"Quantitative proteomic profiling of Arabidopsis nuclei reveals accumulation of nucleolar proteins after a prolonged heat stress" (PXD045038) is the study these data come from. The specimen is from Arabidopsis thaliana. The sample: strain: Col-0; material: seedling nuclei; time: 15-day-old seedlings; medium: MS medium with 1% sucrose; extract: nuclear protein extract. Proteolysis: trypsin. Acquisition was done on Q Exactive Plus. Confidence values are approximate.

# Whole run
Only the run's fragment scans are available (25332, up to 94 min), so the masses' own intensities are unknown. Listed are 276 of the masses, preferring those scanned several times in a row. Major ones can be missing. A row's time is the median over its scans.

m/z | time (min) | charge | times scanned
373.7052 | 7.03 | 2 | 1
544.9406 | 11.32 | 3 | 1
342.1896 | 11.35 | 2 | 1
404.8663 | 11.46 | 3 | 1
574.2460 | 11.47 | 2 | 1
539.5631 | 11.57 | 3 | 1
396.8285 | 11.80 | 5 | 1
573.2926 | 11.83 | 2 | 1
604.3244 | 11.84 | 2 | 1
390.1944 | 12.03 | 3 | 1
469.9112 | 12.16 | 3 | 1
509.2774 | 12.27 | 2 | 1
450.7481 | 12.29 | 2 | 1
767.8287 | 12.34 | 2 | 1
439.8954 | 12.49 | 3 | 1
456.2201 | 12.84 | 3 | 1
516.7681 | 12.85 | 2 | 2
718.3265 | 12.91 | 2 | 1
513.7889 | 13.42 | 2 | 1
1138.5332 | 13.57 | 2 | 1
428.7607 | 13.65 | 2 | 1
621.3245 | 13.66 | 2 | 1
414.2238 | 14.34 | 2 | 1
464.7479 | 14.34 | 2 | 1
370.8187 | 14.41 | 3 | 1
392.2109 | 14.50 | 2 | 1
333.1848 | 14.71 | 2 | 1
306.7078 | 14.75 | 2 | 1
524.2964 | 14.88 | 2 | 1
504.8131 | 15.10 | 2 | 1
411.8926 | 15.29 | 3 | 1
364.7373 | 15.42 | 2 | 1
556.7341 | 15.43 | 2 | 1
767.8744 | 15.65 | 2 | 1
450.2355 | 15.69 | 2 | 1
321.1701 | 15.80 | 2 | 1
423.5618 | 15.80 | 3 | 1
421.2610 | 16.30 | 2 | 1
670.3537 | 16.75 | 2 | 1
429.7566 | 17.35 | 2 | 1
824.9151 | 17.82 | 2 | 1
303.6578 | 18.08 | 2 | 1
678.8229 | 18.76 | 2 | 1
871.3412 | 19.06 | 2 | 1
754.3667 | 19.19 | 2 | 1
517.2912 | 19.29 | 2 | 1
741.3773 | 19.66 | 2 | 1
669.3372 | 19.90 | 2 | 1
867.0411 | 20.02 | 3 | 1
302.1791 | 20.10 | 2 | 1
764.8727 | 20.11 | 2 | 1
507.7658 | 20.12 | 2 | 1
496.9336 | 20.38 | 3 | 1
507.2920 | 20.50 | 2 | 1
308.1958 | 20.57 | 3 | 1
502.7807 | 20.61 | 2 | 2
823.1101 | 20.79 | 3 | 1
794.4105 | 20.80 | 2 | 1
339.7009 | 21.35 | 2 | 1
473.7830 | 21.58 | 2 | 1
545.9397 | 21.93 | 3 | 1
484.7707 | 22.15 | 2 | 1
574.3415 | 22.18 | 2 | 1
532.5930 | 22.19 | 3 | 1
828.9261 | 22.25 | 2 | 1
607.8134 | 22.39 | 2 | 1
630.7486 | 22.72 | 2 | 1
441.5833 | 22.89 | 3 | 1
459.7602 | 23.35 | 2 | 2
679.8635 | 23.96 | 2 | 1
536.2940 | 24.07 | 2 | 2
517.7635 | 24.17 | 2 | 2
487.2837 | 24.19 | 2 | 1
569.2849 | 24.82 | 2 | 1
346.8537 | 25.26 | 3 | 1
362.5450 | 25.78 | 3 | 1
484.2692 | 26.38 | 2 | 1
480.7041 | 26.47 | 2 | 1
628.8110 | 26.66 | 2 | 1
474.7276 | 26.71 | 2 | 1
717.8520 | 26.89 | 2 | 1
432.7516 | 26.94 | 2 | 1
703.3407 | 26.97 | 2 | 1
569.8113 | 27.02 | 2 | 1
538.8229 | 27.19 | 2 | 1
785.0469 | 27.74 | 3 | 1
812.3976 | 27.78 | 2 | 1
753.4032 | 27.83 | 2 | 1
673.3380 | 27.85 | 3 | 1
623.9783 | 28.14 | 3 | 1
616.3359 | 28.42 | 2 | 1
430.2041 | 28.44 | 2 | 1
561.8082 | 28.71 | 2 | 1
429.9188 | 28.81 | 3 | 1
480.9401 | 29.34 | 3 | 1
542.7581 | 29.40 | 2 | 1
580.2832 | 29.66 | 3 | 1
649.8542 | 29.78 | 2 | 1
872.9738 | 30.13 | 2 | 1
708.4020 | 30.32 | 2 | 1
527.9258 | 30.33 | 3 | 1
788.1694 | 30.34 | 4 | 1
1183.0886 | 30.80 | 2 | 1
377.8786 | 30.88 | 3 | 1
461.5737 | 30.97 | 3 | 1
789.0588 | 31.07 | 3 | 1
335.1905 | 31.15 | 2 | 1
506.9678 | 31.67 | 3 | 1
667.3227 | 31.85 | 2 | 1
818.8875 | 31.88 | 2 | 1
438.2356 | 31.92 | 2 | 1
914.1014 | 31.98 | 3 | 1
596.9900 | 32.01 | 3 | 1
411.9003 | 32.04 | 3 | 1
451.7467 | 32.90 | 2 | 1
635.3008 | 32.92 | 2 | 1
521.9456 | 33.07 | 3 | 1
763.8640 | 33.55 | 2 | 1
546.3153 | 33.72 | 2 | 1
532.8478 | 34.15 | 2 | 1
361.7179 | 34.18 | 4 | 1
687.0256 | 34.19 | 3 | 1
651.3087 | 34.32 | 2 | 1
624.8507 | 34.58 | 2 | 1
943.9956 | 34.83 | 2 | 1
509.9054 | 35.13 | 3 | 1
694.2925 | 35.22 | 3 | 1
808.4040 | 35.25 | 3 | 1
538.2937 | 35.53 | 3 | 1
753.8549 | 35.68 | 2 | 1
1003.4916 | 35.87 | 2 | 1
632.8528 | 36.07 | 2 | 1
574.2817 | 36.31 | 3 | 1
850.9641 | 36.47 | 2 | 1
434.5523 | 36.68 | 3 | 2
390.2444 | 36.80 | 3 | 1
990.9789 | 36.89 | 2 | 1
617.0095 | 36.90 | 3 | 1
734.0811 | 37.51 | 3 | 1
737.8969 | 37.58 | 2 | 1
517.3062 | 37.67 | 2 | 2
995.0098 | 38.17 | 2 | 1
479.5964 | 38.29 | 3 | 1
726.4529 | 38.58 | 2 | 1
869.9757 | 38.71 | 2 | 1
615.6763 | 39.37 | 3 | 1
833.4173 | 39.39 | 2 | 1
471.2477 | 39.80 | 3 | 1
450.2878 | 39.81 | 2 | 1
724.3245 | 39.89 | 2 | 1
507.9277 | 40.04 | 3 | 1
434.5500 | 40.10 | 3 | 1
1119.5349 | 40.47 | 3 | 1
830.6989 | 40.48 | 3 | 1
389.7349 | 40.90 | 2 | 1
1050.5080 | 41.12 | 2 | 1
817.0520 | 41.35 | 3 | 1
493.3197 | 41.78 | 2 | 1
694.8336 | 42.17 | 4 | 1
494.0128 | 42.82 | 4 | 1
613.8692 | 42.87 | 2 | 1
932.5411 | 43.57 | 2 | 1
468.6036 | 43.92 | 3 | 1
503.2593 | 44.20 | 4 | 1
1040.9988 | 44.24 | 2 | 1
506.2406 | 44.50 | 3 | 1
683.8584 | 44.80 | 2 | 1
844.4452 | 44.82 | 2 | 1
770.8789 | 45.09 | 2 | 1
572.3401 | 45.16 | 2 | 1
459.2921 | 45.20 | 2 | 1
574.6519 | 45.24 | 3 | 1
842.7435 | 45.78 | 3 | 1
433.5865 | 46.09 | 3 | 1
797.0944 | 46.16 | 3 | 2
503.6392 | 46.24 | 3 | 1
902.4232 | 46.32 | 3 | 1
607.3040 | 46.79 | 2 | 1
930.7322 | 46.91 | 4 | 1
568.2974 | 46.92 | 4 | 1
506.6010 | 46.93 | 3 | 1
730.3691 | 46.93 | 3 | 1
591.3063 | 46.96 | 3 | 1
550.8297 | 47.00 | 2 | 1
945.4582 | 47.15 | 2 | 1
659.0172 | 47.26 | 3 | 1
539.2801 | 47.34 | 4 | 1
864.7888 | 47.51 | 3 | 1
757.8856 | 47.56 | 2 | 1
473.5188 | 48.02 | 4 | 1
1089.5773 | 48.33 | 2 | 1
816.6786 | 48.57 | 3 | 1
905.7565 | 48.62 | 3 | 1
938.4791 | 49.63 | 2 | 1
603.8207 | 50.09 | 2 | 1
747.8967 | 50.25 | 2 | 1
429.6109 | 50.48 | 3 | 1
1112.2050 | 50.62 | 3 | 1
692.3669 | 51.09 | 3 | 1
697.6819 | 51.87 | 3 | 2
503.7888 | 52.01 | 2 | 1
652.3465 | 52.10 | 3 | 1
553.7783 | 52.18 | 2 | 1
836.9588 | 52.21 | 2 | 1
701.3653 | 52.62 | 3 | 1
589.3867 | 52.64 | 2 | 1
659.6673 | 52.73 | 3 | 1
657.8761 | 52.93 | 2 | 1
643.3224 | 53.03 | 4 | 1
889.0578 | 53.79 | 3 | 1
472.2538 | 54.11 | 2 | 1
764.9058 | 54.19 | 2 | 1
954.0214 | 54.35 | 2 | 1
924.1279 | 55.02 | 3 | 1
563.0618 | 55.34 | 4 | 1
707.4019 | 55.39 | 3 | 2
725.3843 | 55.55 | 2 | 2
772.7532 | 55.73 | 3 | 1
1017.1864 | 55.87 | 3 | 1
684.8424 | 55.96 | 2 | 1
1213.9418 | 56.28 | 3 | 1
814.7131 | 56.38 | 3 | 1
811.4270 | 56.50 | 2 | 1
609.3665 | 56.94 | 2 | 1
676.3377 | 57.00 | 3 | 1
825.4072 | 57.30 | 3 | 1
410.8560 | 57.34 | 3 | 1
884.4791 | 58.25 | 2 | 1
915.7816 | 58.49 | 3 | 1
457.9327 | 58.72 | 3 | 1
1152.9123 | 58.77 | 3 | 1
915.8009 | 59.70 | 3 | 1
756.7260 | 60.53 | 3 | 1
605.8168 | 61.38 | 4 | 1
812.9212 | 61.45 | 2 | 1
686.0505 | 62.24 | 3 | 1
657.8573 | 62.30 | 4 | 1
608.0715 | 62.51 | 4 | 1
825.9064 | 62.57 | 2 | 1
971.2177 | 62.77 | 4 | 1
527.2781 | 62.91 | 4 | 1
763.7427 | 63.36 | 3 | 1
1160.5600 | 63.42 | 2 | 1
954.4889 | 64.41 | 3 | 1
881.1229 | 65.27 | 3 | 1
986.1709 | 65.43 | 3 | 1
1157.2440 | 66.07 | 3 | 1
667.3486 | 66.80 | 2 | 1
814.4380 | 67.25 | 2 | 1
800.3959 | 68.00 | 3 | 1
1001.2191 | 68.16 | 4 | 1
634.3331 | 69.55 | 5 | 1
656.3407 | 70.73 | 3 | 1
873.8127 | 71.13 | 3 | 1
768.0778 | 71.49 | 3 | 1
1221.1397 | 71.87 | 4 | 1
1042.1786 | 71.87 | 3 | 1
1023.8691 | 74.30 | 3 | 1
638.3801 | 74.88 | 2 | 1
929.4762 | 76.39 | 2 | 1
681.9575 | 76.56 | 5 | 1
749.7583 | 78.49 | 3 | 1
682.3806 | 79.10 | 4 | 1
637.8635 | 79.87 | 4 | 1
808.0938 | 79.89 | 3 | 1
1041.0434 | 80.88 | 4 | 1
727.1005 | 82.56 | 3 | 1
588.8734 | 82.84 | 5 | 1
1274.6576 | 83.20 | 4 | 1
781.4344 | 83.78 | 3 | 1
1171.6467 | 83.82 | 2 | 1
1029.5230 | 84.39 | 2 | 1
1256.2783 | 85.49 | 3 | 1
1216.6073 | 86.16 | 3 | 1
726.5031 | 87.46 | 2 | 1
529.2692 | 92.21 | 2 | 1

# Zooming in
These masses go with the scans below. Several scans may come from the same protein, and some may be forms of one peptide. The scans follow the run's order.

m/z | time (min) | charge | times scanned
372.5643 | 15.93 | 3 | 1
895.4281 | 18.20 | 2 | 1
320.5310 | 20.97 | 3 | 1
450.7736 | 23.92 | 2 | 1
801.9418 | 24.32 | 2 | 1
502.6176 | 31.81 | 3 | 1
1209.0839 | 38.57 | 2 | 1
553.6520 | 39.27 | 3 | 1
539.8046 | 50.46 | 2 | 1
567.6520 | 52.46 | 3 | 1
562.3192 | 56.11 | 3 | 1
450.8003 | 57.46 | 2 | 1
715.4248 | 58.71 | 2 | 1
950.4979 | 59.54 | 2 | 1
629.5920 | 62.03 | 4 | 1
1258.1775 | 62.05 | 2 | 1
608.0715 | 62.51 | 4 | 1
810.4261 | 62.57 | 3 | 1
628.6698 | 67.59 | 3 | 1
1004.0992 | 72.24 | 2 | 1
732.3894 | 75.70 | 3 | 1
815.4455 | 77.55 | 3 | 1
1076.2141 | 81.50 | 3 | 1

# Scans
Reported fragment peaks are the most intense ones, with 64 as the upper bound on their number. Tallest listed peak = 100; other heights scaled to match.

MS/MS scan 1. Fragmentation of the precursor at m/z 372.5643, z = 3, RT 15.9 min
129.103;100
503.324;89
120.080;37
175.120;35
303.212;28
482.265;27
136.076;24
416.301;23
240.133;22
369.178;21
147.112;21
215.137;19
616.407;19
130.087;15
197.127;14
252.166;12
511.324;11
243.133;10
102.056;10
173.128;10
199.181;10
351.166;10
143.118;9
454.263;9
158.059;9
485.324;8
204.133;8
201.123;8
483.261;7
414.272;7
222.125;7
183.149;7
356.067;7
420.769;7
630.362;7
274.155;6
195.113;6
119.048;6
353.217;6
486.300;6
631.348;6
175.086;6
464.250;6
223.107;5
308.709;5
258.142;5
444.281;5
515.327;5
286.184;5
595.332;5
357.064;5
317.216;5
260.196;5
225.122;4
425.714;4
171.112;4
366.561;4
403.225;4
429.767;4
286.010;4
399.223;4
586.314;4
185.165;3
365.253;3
Proposed sequence: EKELISLKR
Est. probability: 0.99
Peaks accounted for:
102.056 a1
173.128 internal IS-CO
175.120 y1
201.123 internal IS
215.137 internal EL-CO
225.122 internal EL-H2O
240.133 b2-H2O
243.133 internal EL
252.166 y4²⁺
258.142 b2
286.184 y2-NH3
303.212 y2
308.709 y5²⁺
365.253 y6²⁺
366.561 parent-H2O³⁺
369.178 b3-H2O
416.301 y3
420.769 y7-H2O²⁺
429.767 y7²⁺
482.265 b4-H2O
485.324 y4-H2O
486.300 y4-NH3
503.324 y4
595.332 b5-H2O
616.407 y5

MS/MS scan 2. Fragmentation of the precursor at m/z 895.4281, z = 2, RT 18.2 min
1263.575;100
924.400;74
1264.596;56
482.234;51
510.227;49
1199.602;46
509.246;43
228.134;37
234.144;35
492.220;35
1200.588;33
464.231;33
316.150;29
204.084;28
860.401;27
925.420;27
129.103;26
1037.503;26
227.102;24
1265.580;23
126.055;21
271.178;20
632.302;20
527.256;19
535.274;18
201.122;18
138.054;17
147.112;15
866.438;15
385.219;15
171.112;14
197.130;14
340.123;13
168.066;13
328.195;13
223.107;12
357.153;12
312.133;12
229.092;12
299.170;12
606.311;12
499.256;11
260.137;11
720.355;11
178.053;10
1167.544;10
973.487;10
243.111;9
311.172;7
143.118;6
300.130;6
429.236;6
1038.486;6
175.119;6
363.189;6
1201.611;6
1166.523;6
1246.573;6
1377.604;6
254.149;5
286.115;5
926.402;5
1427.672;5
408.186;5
Proposed sequence: GLGAGGNPEIGM[+15.9949]NAATESK
Est. probability: 0.99
Peaks accounted for:
129.103 y1-H2O
143.118 a2
147.112 y1
171.112 b2
227.102 internal PE
228.134 b3
229.092 internal GGN
234.144 y2
271.178 a4
299.170 b4
300.130 internal AGGN
363.189 y3
464.231 y4
509.246 b7-H2O
510.227 b7-NH3
527.256 b7
535.274 y5
606.311 y6
632.302 y12²⁺
720.355 y7
866.438 b10
924.400 y9
973.487 y10-CH4SO
1037.503 y10
1166.523 y11
1246.573 y12-NH3
1263.575 y12
1377.604 y13
1427.672 b16

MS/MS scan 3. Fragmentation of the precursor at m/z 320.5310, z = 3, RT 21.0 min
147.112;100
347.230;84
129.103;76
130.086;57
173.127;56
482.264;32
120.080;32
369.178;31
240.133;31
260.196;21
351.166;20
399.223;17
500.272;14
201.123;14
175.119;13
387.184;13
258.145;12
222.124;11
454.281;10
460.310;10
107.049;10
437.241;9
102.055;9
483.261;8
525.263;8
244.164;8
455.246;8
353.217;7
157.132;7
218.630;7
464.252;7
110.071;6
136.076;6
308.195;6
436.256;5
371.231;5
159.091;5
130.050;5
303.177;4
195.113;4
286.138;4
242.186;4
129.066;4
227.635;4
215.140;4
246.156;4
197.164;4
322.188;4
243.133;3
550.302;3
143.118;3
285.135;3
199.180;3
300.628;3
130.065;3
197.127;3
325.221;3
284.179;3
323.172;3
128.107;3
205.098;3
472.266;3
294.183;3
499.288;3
Against scan 1, this peptide measures about 156.10 Da lighter. The peaks in common include scan 1's b2. Moved by the same mass: scan 1's y2 to 147.112 (y1 here), y3 to 260.196 (y2 here), y4 to 347.230 (y3 here), y5 to 460.310 (y4 here).
Proposed sequence: EKELISLK
Est. probability: 0.99
Peaks accounted for:
102.055 a1
129.103 y1-H2O
130.086 y1-NH3
147.112 y1
173.127 internal IS-CO
201.123 internal IS
215.140 internal EL-CO
240.133 b2-H2O
242.186 y2-H2O
243.133 internal EL
258.145 b2
260.196 y2
347.230 y3
353.217 internal KEL-H2O
369.178 b3-H2O
371.231 internal KEL
387.184 b3
460.310 y4
482.264 b4-H2O
500.272 b4

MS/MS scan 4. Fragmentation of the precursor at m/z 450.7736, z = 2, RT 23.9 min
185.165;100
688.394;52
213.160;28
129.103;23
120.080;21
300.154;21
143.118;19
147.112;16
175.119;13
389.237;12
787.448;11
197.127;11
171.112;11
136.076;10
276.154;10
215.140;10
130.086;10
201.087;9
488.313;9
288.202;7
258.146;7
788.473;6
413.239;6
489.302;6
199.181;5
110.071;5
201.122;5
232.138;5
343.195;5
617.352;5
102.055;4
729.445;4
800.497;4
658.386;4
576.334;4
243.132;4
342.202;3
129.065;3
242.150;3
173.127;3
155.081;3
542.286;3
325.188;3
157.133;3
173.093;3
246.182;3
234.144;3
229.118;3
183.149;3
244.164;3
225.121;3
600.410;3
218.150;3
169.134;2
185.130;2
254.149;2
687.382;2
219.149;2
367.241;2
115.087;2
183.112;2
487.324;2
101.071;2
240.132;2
Proposed sequence: LVAEVLEK
Est. probability: 0.99
Peaks accounted for:
102.055 imm E
129.103 y1-H2O
130.086 y1-NH3
143.118 internal VA-CO
147.112 y1
171.112 internal VA
173.093 internal AE-CO
185.165 a2
201.087 internal AE
201.122 internal EV-CO
213.160 b2
215.140 internal LE-CO
225.121 internal LE-H2O
229.118 internal EV
243.132 internal LE
258.146 y2-H2O
276.154 y2
300.154 internal VAE
342.202 internal EVL
389.237 y3
413.239 b4
488.313 y4
617.352 y5
688.394 y6
787.448 y7

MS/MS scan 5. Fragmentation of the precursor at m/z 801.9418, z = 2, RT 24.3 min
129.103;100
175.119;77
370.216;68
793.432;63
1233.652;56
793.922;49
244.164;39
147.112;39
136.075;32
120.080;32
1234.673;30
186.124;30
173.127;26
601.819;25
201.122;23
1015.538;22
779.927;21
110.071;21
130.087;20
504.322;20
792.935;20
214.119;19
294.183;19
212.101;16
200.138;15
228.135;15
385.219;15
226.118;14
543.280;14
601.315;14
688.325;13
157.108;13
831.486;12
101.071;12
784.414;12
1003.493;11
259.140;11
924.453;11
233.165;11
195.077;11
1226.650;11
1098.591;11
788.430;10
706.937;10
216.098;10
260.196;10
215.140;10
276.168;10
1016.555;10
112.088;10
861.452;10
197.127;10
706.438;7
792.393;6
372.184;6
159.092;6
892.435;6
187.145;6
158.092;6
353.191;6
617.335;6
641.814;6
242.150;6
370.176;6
Proposed sequence: NVRPVLSQGFGATTR
Est. probability: 0.99
Peaks accounted for:
101.071 imm Q
112.088 imm R-NH3
120.080 imm F
157.108 y1-H2O
158.092 y1-NH3
175.119 y1
186.124 a2
214.119 b2
259.140 y2-NH3
276.168 y2
353.191 b3-NH3
370.216 b3
617.335 y12²⁺
792.935 parent-H2O²⁺
793.432 parent-NH3²⁺
924.453 y9
1098.591 b10
1226.650 b12
1233.652 y12

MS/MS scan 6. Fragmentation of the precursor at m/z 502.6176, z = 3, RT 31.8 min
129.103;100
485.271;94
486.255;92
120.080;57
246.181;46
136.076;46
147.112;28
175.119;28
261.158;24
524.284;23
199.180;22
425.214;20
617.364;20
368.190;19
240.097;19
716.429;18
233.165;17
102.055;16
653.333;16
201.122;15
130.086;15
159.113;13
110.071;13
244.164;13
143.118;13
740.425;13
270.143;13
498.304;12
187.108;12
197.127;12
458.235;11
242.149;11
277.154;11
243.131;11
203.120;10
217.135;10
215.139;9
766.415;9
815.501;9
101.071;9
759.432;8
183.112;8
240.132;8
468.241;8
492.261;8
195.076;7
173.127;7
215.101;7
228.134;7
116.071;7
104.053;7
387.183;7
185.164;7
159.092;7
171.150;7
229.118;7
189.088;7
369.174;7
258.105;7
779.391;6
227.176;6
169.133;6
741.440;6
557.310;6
Proposed sequence: KQQILELEVYSR
Est. probability: 0.99
Peaks accounted for:
101.071 imm Q
102.055 imm E
120.080 b2-H2O²⁺
136.076 imm Y
175.119 y1
240.132 b2-NH3
368.190 b3-NH3
425.214 y3
498.304 b4
524.284 y4
653.333 y5
740.425 b6
766.415 y6

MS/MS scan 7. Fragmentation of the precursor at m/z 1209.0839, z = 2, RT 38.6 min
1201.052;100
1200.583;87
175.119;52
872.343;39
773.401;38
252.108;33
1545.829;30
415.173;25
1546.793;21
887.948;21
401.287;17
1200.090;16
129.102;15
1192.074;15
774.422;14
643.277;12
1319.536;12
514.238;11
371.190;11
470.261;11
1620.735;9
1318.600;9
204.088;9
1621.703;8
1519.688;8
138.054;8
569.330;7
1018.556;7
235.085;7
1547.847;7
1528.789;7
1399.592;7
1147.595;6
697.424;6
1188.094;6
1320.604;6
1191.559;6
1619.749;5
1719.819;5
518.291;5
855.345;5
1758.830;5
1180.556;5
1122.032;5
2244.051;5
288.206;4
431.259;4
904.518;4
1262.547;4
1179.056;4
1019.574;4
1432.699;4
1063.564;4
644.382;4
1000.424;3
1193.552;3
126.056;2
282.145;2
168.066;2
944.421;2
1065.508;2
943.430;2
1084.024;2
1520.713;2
Proposed sequence: NHYVEGGDAGNRENFINELIR
Est. probability: 0.99
Peaks accounted for:
175.119 y1
235.085 b2-NH3
252.108 b2
288.206 y2
401.287 y3
415.173 b3
470.261 internal INEL
514.238 b4
643.277 b5
644.382 y5
773.401 y13²⁺
872.343 b8
887.948 y16²⁺
904.518 y7
944.421 b17²⁺
1000.424 b10
1018.556 y8
1122.032 b20²⁺
1147.595 y9
1200.090 parent-H2O²⁺
1200.583 parent-NH3²⁺
1399.592 b13
1528.789 y13-NH3
1545.829 y13

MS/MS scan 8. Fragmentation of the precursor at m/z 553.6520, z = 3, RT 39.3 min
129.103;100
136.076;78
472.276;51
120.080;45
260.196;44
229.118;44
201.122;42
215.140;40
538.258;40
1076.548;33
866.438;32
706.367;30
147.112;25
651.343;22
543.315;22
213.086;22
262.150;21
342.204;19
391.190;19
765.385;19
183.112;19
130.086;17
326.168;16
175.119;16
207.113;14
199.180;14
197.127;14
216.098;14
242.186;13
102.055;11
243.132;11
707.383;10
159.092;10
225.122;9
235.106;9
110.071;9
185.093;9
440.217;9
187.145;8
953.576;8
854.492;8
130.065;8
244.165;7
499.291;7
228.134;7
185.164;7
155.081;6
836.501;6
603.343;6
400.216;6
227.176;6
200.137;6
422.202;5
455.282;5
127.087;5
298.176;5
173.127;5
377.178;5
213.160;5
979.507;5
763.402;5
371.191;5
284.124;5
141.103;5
Proposed sequence: LDLIKPSSVYAPDIK
Est. probability: 0.99
Peaks accounted for:
129.103 y1-H2O
130.086 y1-NH3
136.076 imm Y
147.112 y1
201.122 a2
229.118 b2
242.186 y2-H2O
260.196 y2
284.124 internal APD
326.168 internal PDI
342.204 b3
371.191 internal PSSV
400.216 internal KPSS
455.282 b4
472.276 y4
543.315 y5
706.367 y6
836.501 b8-H2O
854.492 b8
953.576 b9
979.507 y9
1076.548 y10

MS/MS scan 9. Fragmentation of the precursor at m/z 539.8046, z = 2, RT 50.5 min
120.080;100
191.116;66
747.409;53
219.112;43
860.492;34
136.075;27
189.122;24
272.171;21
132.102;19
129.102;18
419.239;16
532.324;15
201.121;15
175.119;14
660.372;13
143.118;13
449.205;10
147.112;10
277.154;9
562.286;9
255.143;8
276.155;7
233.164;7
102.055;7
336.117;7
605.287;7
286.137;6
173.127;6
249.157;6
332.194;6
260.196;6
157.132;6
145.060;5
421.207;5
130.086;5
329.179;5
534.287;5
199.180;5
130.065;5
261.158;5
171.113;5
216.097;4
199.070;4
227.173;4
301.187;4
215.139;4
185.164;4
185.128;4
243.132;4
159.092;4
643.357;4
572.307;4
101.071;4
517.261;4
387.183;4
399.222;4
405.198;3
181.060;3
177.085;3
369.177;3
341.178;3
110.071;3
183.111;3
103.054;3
Proposed sequence: AFLSQLFPR
Est. probability: 0.99
Peaks accounted for:
101.071 imm Q
120.080 imm F
173.127 internal LS-CO
175.119 y1
183.111 internal LS-H2O
191.116 a2
201.121 internal LS
216.097 internal SQ
219.112 b2
233.164 internal FL-CO
255.143 y2-NH3
261.158 internal FL
272.171 y2
329.179 internal LSQ
332.194 b3
419.239 y3
532.324 y4
660.372 b6
747.409 y6
860.492 y7
Another precursor seems to contribute: LGDYLIESGL, 2+, precursor 540.28. Ions: y1 132.102, b2 171.113, y2 189.122, y3 276.155, b3 286.137, y4 405.198, b4 449.205, b5 562.286

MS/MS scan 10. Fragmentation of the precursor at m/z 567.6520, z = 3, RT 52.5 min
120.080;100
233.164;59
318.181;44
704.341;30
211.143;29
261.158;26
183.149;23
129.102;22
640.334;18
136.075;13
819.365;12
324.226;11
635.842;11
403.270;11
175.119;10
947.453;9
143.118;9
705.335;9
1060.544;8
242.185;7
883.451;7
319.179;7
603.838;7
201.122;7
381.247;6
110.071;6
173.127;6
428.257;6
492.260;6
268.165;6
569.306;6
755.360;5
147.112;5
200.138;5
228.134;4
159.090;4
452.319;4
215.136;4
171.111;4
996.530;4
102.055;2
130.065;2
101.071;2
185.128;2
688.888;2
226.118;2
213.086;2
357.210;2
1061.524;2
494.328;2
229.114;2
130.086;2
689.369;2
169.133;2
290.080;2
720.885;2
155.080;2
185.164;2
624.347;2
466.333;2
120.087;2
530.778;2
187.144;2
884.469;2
Proposed sequence: FLGLPLLKDPDM[+15.9949]VAR
Est. probability: 0.99
Peaks accounted for:
120.080 imm F
143.118 internal LG-CO
171.111 internal LG
175.119 y1
183.149 internal LP-CO
211.143 internal LP
213.086 internal DP
233.164 a2
242.185 internal LK
261.158 b2
268.165 internal GLP
318.181 b3
324.226 internal LPL
357.210 internal LKD
381.247 internal LGLP
452.319 internal PLLK
492.260 y4
530.778 y9²⁺
635.842 y11²⁺
704.341 y6
720.885 y13²⁺
819.365 y7
947.453 y8
1060.544 y9

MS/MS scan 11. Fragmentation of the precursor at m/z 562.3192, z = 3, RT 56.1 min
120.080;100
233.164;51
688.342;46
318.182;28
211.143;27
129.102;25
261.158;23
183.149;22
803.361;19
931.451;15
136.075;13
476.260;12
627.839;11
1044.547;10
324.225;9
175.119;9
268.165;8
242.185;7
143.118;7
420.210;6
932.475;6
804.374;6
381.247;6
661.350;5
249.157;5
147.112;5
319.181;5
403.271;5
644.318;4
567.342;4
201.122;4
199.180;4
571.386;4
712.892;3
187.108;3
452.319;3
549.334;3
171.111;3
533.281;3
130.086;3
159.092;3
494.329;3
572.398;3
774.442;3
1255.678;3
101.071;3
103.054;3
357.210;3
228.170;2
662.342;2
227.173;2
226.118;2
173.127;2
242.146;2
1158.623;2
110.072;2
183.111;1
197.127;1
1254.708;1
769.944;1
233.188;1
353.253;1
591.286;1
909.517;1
Relative to scan 10, this peptide measures about 16.00 Da lighter. Shared peaks include scan 10's b2, b3 and y1. Moved by the same mass: that scan's y4 to 476.260, y6 to 688.342, y7 to 803.361, y8 to 931.451, y9 to 1044.547.
Proposed sequence: FLGLPLLKDPDMVAR
Est. probability: 0.99
Peaks accounted for:
120.080 imm F
143.118 internal LG-CO
171.111 internal LG
175.119 y1
183.149 internal LP-CO
199.180 internal LL-CO
211.143 internal LP
227.173 internal LL
233.164 a2
242.185 internal LK
261.158 b2
268.165 internal GLP
318.182 b3
324.225 internal LPL
357.210 internal LKD
381.247 internal LGLP
452.319 internal PLLK
476.260 y4
567.342 internal PLLKD
591.286 y5
627.839 y11²⁺
662.342 b12-NH3²⁺
688.342 y6
712.892 y13²⁺
803.361 y7
931.451 y8
1044.547 y9
1254.708 y11

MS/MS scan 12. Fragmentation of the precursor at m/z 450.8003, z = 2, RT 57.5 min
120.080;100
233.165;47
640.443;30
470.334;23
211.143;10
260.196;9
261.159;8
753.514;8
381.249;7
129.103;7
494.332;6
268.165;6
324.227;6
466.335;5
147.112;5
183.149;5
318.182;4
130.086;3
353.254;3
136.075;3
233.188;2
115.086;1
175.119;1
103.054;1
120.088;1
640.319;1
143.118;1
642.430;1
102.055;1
Against scan 11, the neutral mass is about 784.35 Da lighter. The peaks in common include that scan's b2 and b3. Shifted by that mass: that scan's y9 to 260.196 (y2 here).
Proposed sequence: FLGLPLLK
Est. probability: 0.99
Peaks accounted for:
120.080 imm F
129.103 y1-H2O
130.086 y1-NH3
147.112 y1
183.149 internal LP-CO
211.143 internal LP
233.165 a2
260.196 y2
261.159 b2
268.165 internal GLP
318.182 b3
324.227 internal LPL
381.249 internal LGLP
470.334 y4
640.443 y6
753.514 y7

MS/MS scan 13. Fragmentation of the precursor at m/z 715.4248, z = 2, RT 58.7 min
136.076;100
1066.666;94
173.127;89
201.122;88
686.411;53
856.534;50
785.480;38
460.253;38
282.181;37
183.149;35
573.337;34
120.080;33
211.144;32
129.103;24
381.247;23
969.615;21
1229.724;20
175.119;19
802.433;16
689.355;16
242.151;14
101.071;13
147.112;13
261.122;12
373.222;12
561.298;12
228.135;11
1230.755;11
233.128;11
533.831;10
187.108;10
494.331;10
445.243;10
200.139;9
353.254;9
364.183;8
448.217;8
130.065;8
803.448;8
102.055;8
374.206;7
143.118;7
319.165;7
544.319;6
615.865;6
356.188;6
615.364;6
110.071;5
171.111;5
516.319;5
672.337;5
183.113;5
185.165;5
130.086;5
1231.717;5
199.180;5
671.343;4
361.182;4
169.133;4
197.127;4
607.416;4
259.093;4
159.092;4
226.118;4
Proposed sequence: TVYPLAVILSPTR
Est. probability: 0.99
Peaks accounted for:
136.076 imm Y
143.118 internal AV-CO
171.111 internal AV
173.127 a2
175.119 y1
183.113 b2-H2O
183.149 internal PL-CO
201.122 b2
211.144 internal PL
233.128 internal YP-CO
261.122 internal YP
282.181 internal PLA
356.188 y3-NH3
364.183 b3
373.222 y3
374.206 internal YPL
381.247 internal PLAV
445.243 internal YPLA
460.253 y4
494.331 internal PLAVI
533.831 y10²⁺
573.337 y5
607.416 internal PLAVIL
615.364 y11²⁺
615.865 y11²⁺ isotope
686.411 y6
785.480 y7
856.534 y8
969.615 y9
1066.666 y10
1229.724 y11
Another precursor seems to contribute: EEVKVEVEDGNILQISGER, 3+, precursor 715.03. Ions: b2 259.093, y3 361.182, y4 448.217, y5 561.298, y6 689.355

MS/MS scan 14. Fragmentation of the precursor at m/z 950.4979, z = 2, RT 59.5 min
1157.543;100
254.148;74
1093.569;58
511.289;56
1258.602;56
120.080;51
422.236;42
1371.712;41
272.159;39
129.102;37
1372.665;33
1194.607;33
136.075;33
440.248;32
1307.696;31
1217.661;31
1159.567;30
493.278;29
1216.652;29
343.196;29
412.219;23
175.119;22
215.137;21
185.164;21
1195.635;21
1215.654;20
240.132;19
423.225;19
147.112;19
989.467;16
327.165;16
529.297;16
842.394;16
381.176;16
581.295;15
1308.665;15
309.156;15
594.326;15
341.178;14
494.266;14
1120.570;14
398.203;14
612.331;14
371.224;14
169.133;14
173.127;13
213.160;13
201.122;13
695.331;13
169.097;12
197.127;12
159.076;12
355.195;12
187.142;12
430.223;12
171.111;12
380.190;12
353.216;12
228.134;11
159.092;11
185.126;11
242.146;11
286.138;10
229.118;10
Proposed sequence: GTIASVITPAFFNSIM[+15.9949]SK
Est. probability: 0.99
Peaks accounted for:
120.080 imm F
129.102 y1-H2O
147.112 y1
159.076 b2
169.097 internal PA
173.127 internal SI-CO
185.126 internal IA
185.164 internal VI-CO
187.142 internal TI-CO
197.127 internal TI-H2O
201.122 internal SI
213.160 internal VI
215.137 internal TI
254.148 b3-H2O
272.159 b3
343.196 b4
371.224 internal IASV
381.176 y3
412.219 b5-H2O
430.223 b5
494.266 y4
511.289 b6-H2O
529.297 b6
581.295 y5
695.331 y6
842.394 y7
989.467 y8
1157.543 y10
1194.607 y11-CH4SO
1258.602 y11
1307.696 y12-CH4SO
1371.712 y12

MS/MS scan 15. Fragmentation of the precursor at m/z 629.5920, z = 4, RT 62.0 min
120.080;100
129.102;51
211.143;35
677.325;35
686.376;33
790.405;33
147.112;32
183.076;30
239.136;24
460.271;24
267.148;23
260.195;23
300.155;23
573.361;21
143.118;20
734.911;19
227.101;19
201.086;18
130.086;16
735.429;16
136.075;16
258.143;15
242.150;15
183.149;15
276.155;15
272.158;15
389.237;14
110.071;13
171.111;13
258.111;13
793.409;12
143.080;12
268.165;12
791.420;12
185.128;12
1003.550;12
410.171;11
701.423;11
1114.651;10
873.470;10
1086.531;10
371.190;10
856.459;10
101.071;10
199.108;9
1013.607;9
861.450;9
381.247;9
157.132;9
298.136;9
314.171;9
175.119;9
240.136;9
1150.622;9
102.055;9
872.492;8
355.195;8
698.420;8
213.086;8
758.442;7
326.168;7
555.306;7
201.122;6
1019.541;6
Proposed sequence: FFDPLGLAADPEKTAQLQLAEIK
Est. probability: 0.99
Peaks accounted for:
101.071 imm Q
102.055 imm E
120.080 imm F
129.102 y1-H2O
130.086 y1-NH3
147.112 y1
242.150 internal GLA
260.195 y2
267.148 a2
268.165 internal PLG
314.171 internal LAE
326.168 internal DPL
355.195 internal PEK
371.190 internal LAAD
381.247 internal PLGL
389.237 y3
410.171 b3
460.271 y4
573.361 y5
677.325 b6
701.423 y6
734.911 y13²⁺
790.405 b7
861.450 b8
1013.607 y9
1019.541 b19-H2O²⁺
1114.651 y10

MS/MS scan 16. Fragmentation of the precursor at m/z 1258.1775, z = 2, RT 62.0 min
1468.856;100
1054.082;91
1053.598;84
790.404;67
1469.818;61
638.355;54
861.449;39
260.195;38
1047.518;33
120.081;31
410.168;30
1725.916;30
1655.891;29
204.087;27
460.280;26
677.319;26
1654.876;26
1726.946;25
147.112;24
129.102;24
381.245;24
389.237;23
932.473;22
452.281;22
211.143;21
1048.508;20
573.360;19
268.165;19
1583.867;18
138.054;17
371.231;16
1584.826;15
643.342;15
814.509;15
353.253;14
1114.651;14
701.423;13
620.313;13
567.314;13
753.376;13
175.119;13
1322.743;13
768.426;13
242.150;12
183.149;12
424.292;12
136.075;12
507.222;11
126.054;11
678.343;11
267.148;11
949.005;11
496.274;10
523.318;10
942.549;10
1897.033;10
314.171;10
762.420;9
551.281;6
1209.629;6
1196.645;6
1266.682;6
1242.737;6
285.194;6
The same neutral mass as scan 15, in a different charge state and at about the same time. Recurring here: that scan's b8, y1, y2, y3, y4, y5, y6 and y10.
Proposed sequence: FFDPLGLAADPEKTAQLQLAEIK
Est. probability: 0.99
Peaks accounted for:
120.081 imm F
129.102 y1-H2O
147.112 y1
183.149 internal PL-CO
211.143 internal PL
242.150 internal QL
260.195 y2
267.148 a2
268.165 internal PLG
314.171 internal LAE
371.231 y3-H2O
389.237 y3
410.168 b3
460.280 y4
507.222 b4
523.318 internal PLGLAA
573.360 y5
620.313 b5
677.319 b6
701.423 y6
762.420 a7
790.404 b7
814.509 y7
861.449 b8
932.473 b9
942.549 y8
1047.518 b10
1053.598 y20²⁺
1114.651 y10
1242.737 y11
1468.856 y13
1583.867 y14
1654.876 y15
1655.891 y15 isotope
1725.916 y16

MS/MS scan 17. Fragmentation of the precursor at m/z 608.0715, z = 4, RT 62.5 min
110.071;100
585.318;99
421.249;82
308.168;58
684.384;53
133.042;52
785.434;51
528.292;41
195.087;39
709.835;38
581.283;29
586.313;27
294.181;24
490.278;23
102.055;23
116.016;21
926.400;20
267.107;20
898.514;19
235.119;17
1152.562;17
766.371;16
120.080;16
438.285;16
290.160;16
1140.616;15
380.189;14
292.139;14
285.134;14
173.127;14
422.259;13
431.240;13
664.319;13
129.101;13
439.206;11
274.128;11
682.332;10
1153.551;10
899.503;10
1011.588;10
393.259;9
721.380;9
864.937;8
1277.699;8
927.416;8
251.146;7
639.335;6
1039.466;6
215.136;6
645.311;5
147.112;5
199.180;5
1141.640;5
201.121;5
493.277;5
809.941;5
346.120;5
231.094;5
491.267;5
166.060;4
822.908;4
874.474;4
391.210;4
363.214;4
Proposed sequence: HGIIC[+57.0215]TEDLIHEILTVGPHFK
Est. probability: 0.99
Peaks accounted for:
102.055 imm E
110.071 imm H
120.080 imm F
129.101 y1-H2O
133.042 imm C(cam)
147.112 y1
173.127 internal TV-CO
195.087 b2
201.121 internal TV
215.136 internal LT
235.119 internal PH
267.107 internal HE
285.134 internal HF
290.160 b3-H2O
292.139 internal GPH
294.181 y2
308.168 b3
346.120 internal TED
380.189 internal IHE
391.210 internal VGPH
393.259 a4
421.249 b4
431.240 y3
439.206 internal GPHF
493.277 internal LIHE
528.292 y4
581.283 b5
585.318 y5
645.311 b11²⁺
664.319 b6-H2O
682.332 b6
684.384 y6
709.835 b12²⁺
766.371 b13²⁺
785.434 y7
809.941 y14²⁺
874.474 y15²⁺
898.514 y8
926.400 b8
1011.588 y9
1152.562 b10
1277.699 y11

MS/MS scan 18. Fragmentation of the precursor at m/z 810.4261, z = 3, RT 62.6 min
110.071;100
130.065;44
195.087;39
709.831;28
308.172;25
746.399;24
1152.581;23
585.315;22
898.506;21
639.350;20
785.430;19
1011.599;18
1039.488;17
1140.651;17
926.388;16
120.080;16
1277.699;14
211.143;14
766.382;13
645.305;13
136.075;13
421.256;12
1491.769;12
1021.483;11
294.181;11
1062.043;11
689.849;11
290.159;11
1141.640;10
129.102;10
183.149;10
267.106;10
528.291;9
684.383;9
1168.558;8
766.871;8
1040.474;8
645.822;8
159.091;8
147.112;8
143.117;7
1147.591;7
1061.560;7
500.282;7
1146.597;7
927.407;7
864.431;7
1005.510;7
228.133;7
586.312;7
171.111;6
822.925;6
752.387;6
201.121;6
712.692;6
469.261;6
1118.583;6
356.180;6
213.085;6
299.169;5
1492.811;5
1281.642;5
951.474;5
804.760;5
Same neutral mass as scan 17, at another charge and at about the same time. The peaks in common include scan 17's y2, y4, y5, y6, y7, y8, y9 and y11.
Proposed sequence: HGIIC[+57.0215]TEDLIHEILTVGPHFK
Est. probability: 0.99
Peaks accounted for:
110.071 imm H
120.080 imm F
129.102 y1-H2O
143.117 internal GI-CO
147.112 y1
171.111 internal GI
195.087 b2
201.121 internal TV
290.159 b3-H2O
294.181 y2
308.172 b3
421.256 b4
528.291 y4
585.315 y5
639.350 y11²⁺
684.383 y6
709.831 b12²⁺
766.382 b13²⁺
785.430 y7
804.760 parent-NH3³⁺
822.925 b14²⁺
864.431 b15-H2O²⁺
898.506 y8
926.388 b8
1011.599 y9
1021.483 b9-H2O
1039.488 b9
1061.560 y18²⁺
1140.651 y10
1146.597 y20²⁺
1152.581 b10
1277.699 y11

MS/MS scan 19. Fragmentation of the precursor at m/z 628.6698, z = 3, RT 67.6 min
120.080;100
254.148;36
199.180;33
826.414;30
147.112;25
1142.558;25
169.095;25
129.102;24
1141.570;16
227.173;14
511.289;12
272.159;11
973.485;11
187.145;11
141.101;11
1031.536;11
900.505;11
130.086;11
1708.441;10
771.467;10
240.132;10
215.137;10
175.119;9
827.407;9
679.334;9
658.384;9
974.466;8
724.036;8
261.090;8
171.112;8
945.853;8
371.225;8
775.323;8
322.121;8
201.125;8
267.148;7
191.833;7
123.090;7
Relative to scan 14, this peptide measures about 15.99 Da lighter. Recurring here: scan 14's b3 and y1. Moved by the same mass: that scan's y6 to 679.334, y7 to 826.414, y8 to 973.485, y10 to 1141.570.
Proposed sequence: GTIASVITPAFFNSIMSK
Est. probability: 0.90
Peaks accounted for:
120.080 imm F
129.102 y1-H2O
130.086 y1-NH3
141.101 internal PA-CO
147.112 y1
169.095 internal PA
187.145 internal TI-CO
201.125 internal SI
215.137 internal TI
254.148 b3-H2O
272.159 b3
371.225 internal IASV
511.289 b6-H2O
679.334 y6
826.414 y7
973.485 y8
1141.570 y10

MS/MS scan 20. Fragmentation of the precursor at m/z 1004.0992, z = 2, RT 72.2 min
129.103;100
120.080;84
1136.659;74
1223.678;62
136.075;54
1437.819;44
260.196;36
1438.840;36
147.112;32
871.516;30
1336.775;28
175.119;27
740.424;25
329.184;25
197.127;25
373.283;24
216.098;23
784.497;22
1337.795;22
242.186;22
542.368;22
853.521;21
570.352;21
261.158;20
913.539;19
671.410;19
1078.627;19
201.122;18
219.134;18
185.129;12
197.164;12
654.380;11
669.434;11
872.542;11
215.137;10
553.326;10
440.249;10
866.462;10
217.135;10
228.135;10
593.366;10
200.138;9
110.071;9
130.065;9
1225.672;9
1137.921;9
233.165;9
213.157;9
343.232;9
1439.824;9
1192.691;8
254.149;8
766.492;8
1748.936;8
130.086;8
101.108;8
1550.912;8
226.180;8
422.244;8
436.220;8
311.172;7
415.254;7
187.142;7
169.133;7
Proposed sequence: KITNLTLSPSVIFGYLLK
Est. probability: 0.99
Peaks accounted for:
101.108 a1
120.080 imm F
129.103 y1-H2O
130.086 y1-NH3
136.075 imm Y
147.112 y1
187.142 internal IT-CO
197.127 internal IT-H2O
200.138 internal NL-CO
201.122 internal LS
213.157 internal VI
215.137 internal IT
216.098 internal TN
228.135 internal NL
233.165 internal IF-CO
242.186 b2
260.196 y2
261.158 internal IF
343.232 b3
373.283 y3
415.254 internal LTLS
440.249 b4-NH3
553.326 b5-NH3
570.352 b5
593.366 y5
654.380 b6-NH3
671.410 b6
740.424 y6
766.492 b7-H2O
784.497 b7
853.521 y7
871.516 b8
1136.659 y10
1336.775 y12
1437.819 y13
1550.912 y14

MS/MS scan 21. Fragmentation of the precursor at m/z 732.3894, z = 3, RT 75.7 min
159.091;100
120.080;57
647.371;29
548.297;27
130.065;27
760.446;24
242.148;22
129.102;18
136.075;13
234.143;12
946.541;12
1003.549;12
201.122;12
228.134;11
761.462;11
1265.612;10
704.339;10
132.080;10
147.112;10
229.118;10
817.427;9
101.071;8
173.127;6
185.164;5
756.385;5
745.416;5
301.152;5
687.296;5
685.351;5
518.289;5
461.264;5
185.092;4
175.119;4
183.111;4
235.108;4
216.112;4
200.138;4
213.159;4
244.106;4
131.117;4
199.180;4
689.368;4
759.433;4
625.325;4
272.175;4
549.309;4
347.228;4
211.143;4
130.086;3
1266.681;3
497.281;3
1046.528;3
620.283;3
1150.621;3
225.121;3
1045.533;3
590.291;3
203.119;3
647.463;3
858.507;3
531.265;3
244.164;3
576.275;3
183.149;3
Proposed sequence: IQYGQNLLDFGWIVSNLSK
Est. probability: 0.99
Peaks accounted for:
101.071 imm Q
120.080 imm F
129.102 y1-H2O
130.086 y1-NH3
136.075 imm Y
147.112 y1
159.091 imm W
173.127 internal LS-CO
183.111 internal LS-H2O
185.164 internal IV-CO
200.138 internal NL-CO
201.122 internal LS
213.159 internal IV
216.112 internal GW-CO
225.121 b2-NH3
228.134 internal NL
229.118 internal LD
234.143 y2
242.148 b2
244.106 internal GW
301.152 internal VSN
347.228 y3
461.264 y4
548.297 y5
590.291 b5
647.371 y6
704.339 b6
760.446 y7
817.427 b7
946.541 y8
1003.549 y9
1045.533 b9
1046.528 b9 isotope
1150.621 y10

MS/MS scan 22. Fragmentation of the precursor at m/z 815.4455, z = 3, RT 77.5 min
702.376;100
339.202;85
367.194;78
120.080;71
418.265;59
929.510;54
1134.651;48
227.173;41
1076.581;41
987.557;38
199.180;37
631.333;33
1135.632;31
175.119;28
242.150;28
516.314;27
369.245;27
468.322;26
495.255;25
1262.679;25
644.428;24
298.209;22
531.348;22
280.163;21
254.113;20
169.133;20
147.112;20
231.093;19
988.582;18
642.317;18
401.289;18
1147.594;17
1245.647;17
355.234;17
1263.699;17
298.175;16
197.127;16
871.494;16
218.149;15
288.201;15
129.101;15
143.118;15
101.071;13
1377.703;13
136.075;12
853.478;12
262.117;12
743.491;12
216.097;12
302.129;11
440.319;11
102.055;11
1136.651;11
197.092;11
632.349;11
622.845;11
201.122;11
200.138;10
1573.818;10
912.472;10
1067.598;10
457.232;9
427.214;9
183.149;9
Proposed sequence: LLAAVSQSTPVTEAFNLADDILR
Est. probability: 0.99
Peaks accounted for:
101.071 imm Q
102.055 imm E
120.080 imm F
169.133 internal PV-CO
175.119 y1
197.127 internal PV
199.180 a2
201.122 internal VT
216.097 internal SQ
227.173 b2
242.150 internal AAV
262.117 internal FN
280.163 internal TPV-H2O
288.201 y2
298.175 internal TPV
298.209 b3
355.234 internal LAAV
369.245 b4
401.289 y3
427.214 internal PVTE
440.319 a5
468.322 b5
516.314 y4
631.333 y5
702.376 y6
853.478 b9-H2O
871.494 b9
912.472 y8-NH3
929.510 y8
1067.598 b11
1076.581 y9
1147.594 y10
1377.703 y12
1573.818 y14

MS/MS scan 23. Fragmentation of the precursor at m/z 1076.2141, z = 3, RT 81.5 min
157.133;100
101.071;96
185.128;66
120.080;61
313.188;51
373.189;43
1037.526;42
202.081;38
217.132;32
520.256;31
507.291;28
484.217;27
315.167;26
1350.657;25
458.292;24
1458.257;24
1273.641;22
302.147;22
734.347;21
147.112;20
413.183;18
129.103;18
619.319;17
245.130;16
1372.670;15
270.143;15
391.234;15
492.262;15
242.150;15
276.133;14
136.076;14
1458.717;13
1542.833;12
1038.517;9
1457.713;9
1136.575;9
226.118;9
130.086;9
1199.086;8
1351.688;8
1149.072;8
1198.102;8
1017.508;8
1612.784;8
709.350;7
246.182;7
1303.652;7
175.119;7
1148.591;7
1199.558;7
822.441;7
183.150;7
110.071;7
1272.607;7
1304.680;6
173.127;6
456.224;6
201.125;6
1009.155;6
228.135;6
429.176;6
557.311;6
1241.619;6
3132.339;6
Proposed sequence: AIQPFGAFVDFGAFTDGLVHVSQLSDNFVK
Est. probability: 0.90
Peaks accounted for:
101.071 imm Q
110.071 imm H
120.080 imm F
129.103 y1-H2O
130.086 y1-NH3
147.112 y1
157.133 a2
173.127 internal LS-CO
185.128 b2
201.125 internal LS
217.132 internal PF-CO
226.118 internal QP
242.150 internal IQ
245.130 internal PF
246.182 y2
276.133 internal FGA
302.147 internal PFG
313.188 b3
315.167 internal VSQ
373.189 internal QPF
507.291 y4
520.256 internal PFGAF
557.311 b5
619.319 internal PFGAFV
709.350 y6
822.441 y7
1017.508 y19²⁺
1037.526 y9
1136.575 y10
1198.102 y22²⁺
1273.641 y11
1303.652 b13-H2O
1351.688 b26-H2O²⁺
1457.713 y27²⁺
1542.833 y14

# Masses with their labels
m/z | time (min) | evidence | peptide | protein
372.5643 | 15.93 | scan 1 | EKELISLKR | RPL7B
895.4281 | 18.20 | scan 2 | GLGAGGNPEIGM[+15.9949]NAATESK | FTSZ2-2
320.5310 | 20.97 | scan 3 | EKELISLK | RPL7B
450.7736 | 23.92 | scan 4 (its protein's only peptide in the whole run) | LVAEVLEK | ALDH7B4 (rests on one peptide)
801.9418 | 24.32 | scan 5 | NVRPVLSQGFGATTR | At2g43610
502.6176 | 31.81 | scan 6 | KQQILELEVYSR | At3g04930
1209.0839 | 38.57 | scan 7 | NHYVEGGDAGNRENFINELIR | RPL7B
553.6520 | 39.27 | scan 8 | LDLIKPSSVYAPDIK | Maltase (A0A7G2FDZ4)
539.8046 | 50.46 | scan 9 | AFLSQLFPR | EFTS
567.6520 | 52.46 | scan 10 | FLGLPLLKDPDM[+15.9949]VAR | At2g43610
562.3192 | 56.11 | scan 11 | FLGLPLLKDPDMVAR | At2g43610
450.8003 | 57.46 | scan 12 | FLGLPLLK | At2g43610
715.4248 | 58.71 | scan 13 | TVYPLAVILSPTR | RH37
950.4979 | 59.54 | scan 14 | GTIASVITPAFFNSIM[+15.9949]SK | At2g43610
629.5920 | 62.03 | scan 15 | FFDPLGLAADPEKTAQLQLAEIK | LHCB4.1
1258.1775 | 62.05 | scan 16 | FFDPLGLAADPEKTAQLQLAEIK | LHCB4.1
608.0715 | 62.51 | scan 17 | HGIIC[+57.0215]TEDLIHEILTVGPHFK | RPL7B
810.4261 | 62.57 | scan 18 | HGIIC[+57.0215]TEDLIHEILTVGPHFK | RPL7B
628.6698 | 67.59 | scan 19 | GTIASVITPAFFNSIMSK | At2g43610
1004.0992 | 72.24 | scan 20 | KITNLTLSPSVIFGYLLK | psbC
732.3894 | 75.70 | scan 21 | IQYGQNLLDFGWIVSNLSK | EFTS
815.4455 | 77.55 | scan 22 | LLAAVSQSTPVTEAFNLADDILR | FTSZ2-2
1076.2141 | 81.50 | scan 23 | AIQPFGAFVDFGAFTDGLVHVSQLSDNFVK | EFTS

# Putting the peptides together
- Scans 1, 3, 7, 17 and 18: 4 peptides of Large ribosomal subunit protein uL30y (RPL7B, P60040). These scans cover residues 59-67, 176-196 and 219-239 of its 242 residues.
- Scans 2 and 22: 2 peptides of Cell division protein FtsZ homolog 2-2, chloroplastic (FTSZ2-2, Q9LXJ0). These scans cover residues 173-191 and 274-296 of its 473 residues.
- Scans 5, 10, 11, 12, 14 and 19: 4 peptides of Endochitinase At2g43610 (At2g43610, O22842). These scans cover residues 86-103, 198-212 and 228-242 of its 281 residues.
- Scans 9, 21 and 23: 3 peptides of Elongation factor Ts, mitochondrial (EFTS, A0A7G2F1F4). These scans cover residues 145-174, 1031-1039 and 1137-1155 of its 1163 residues.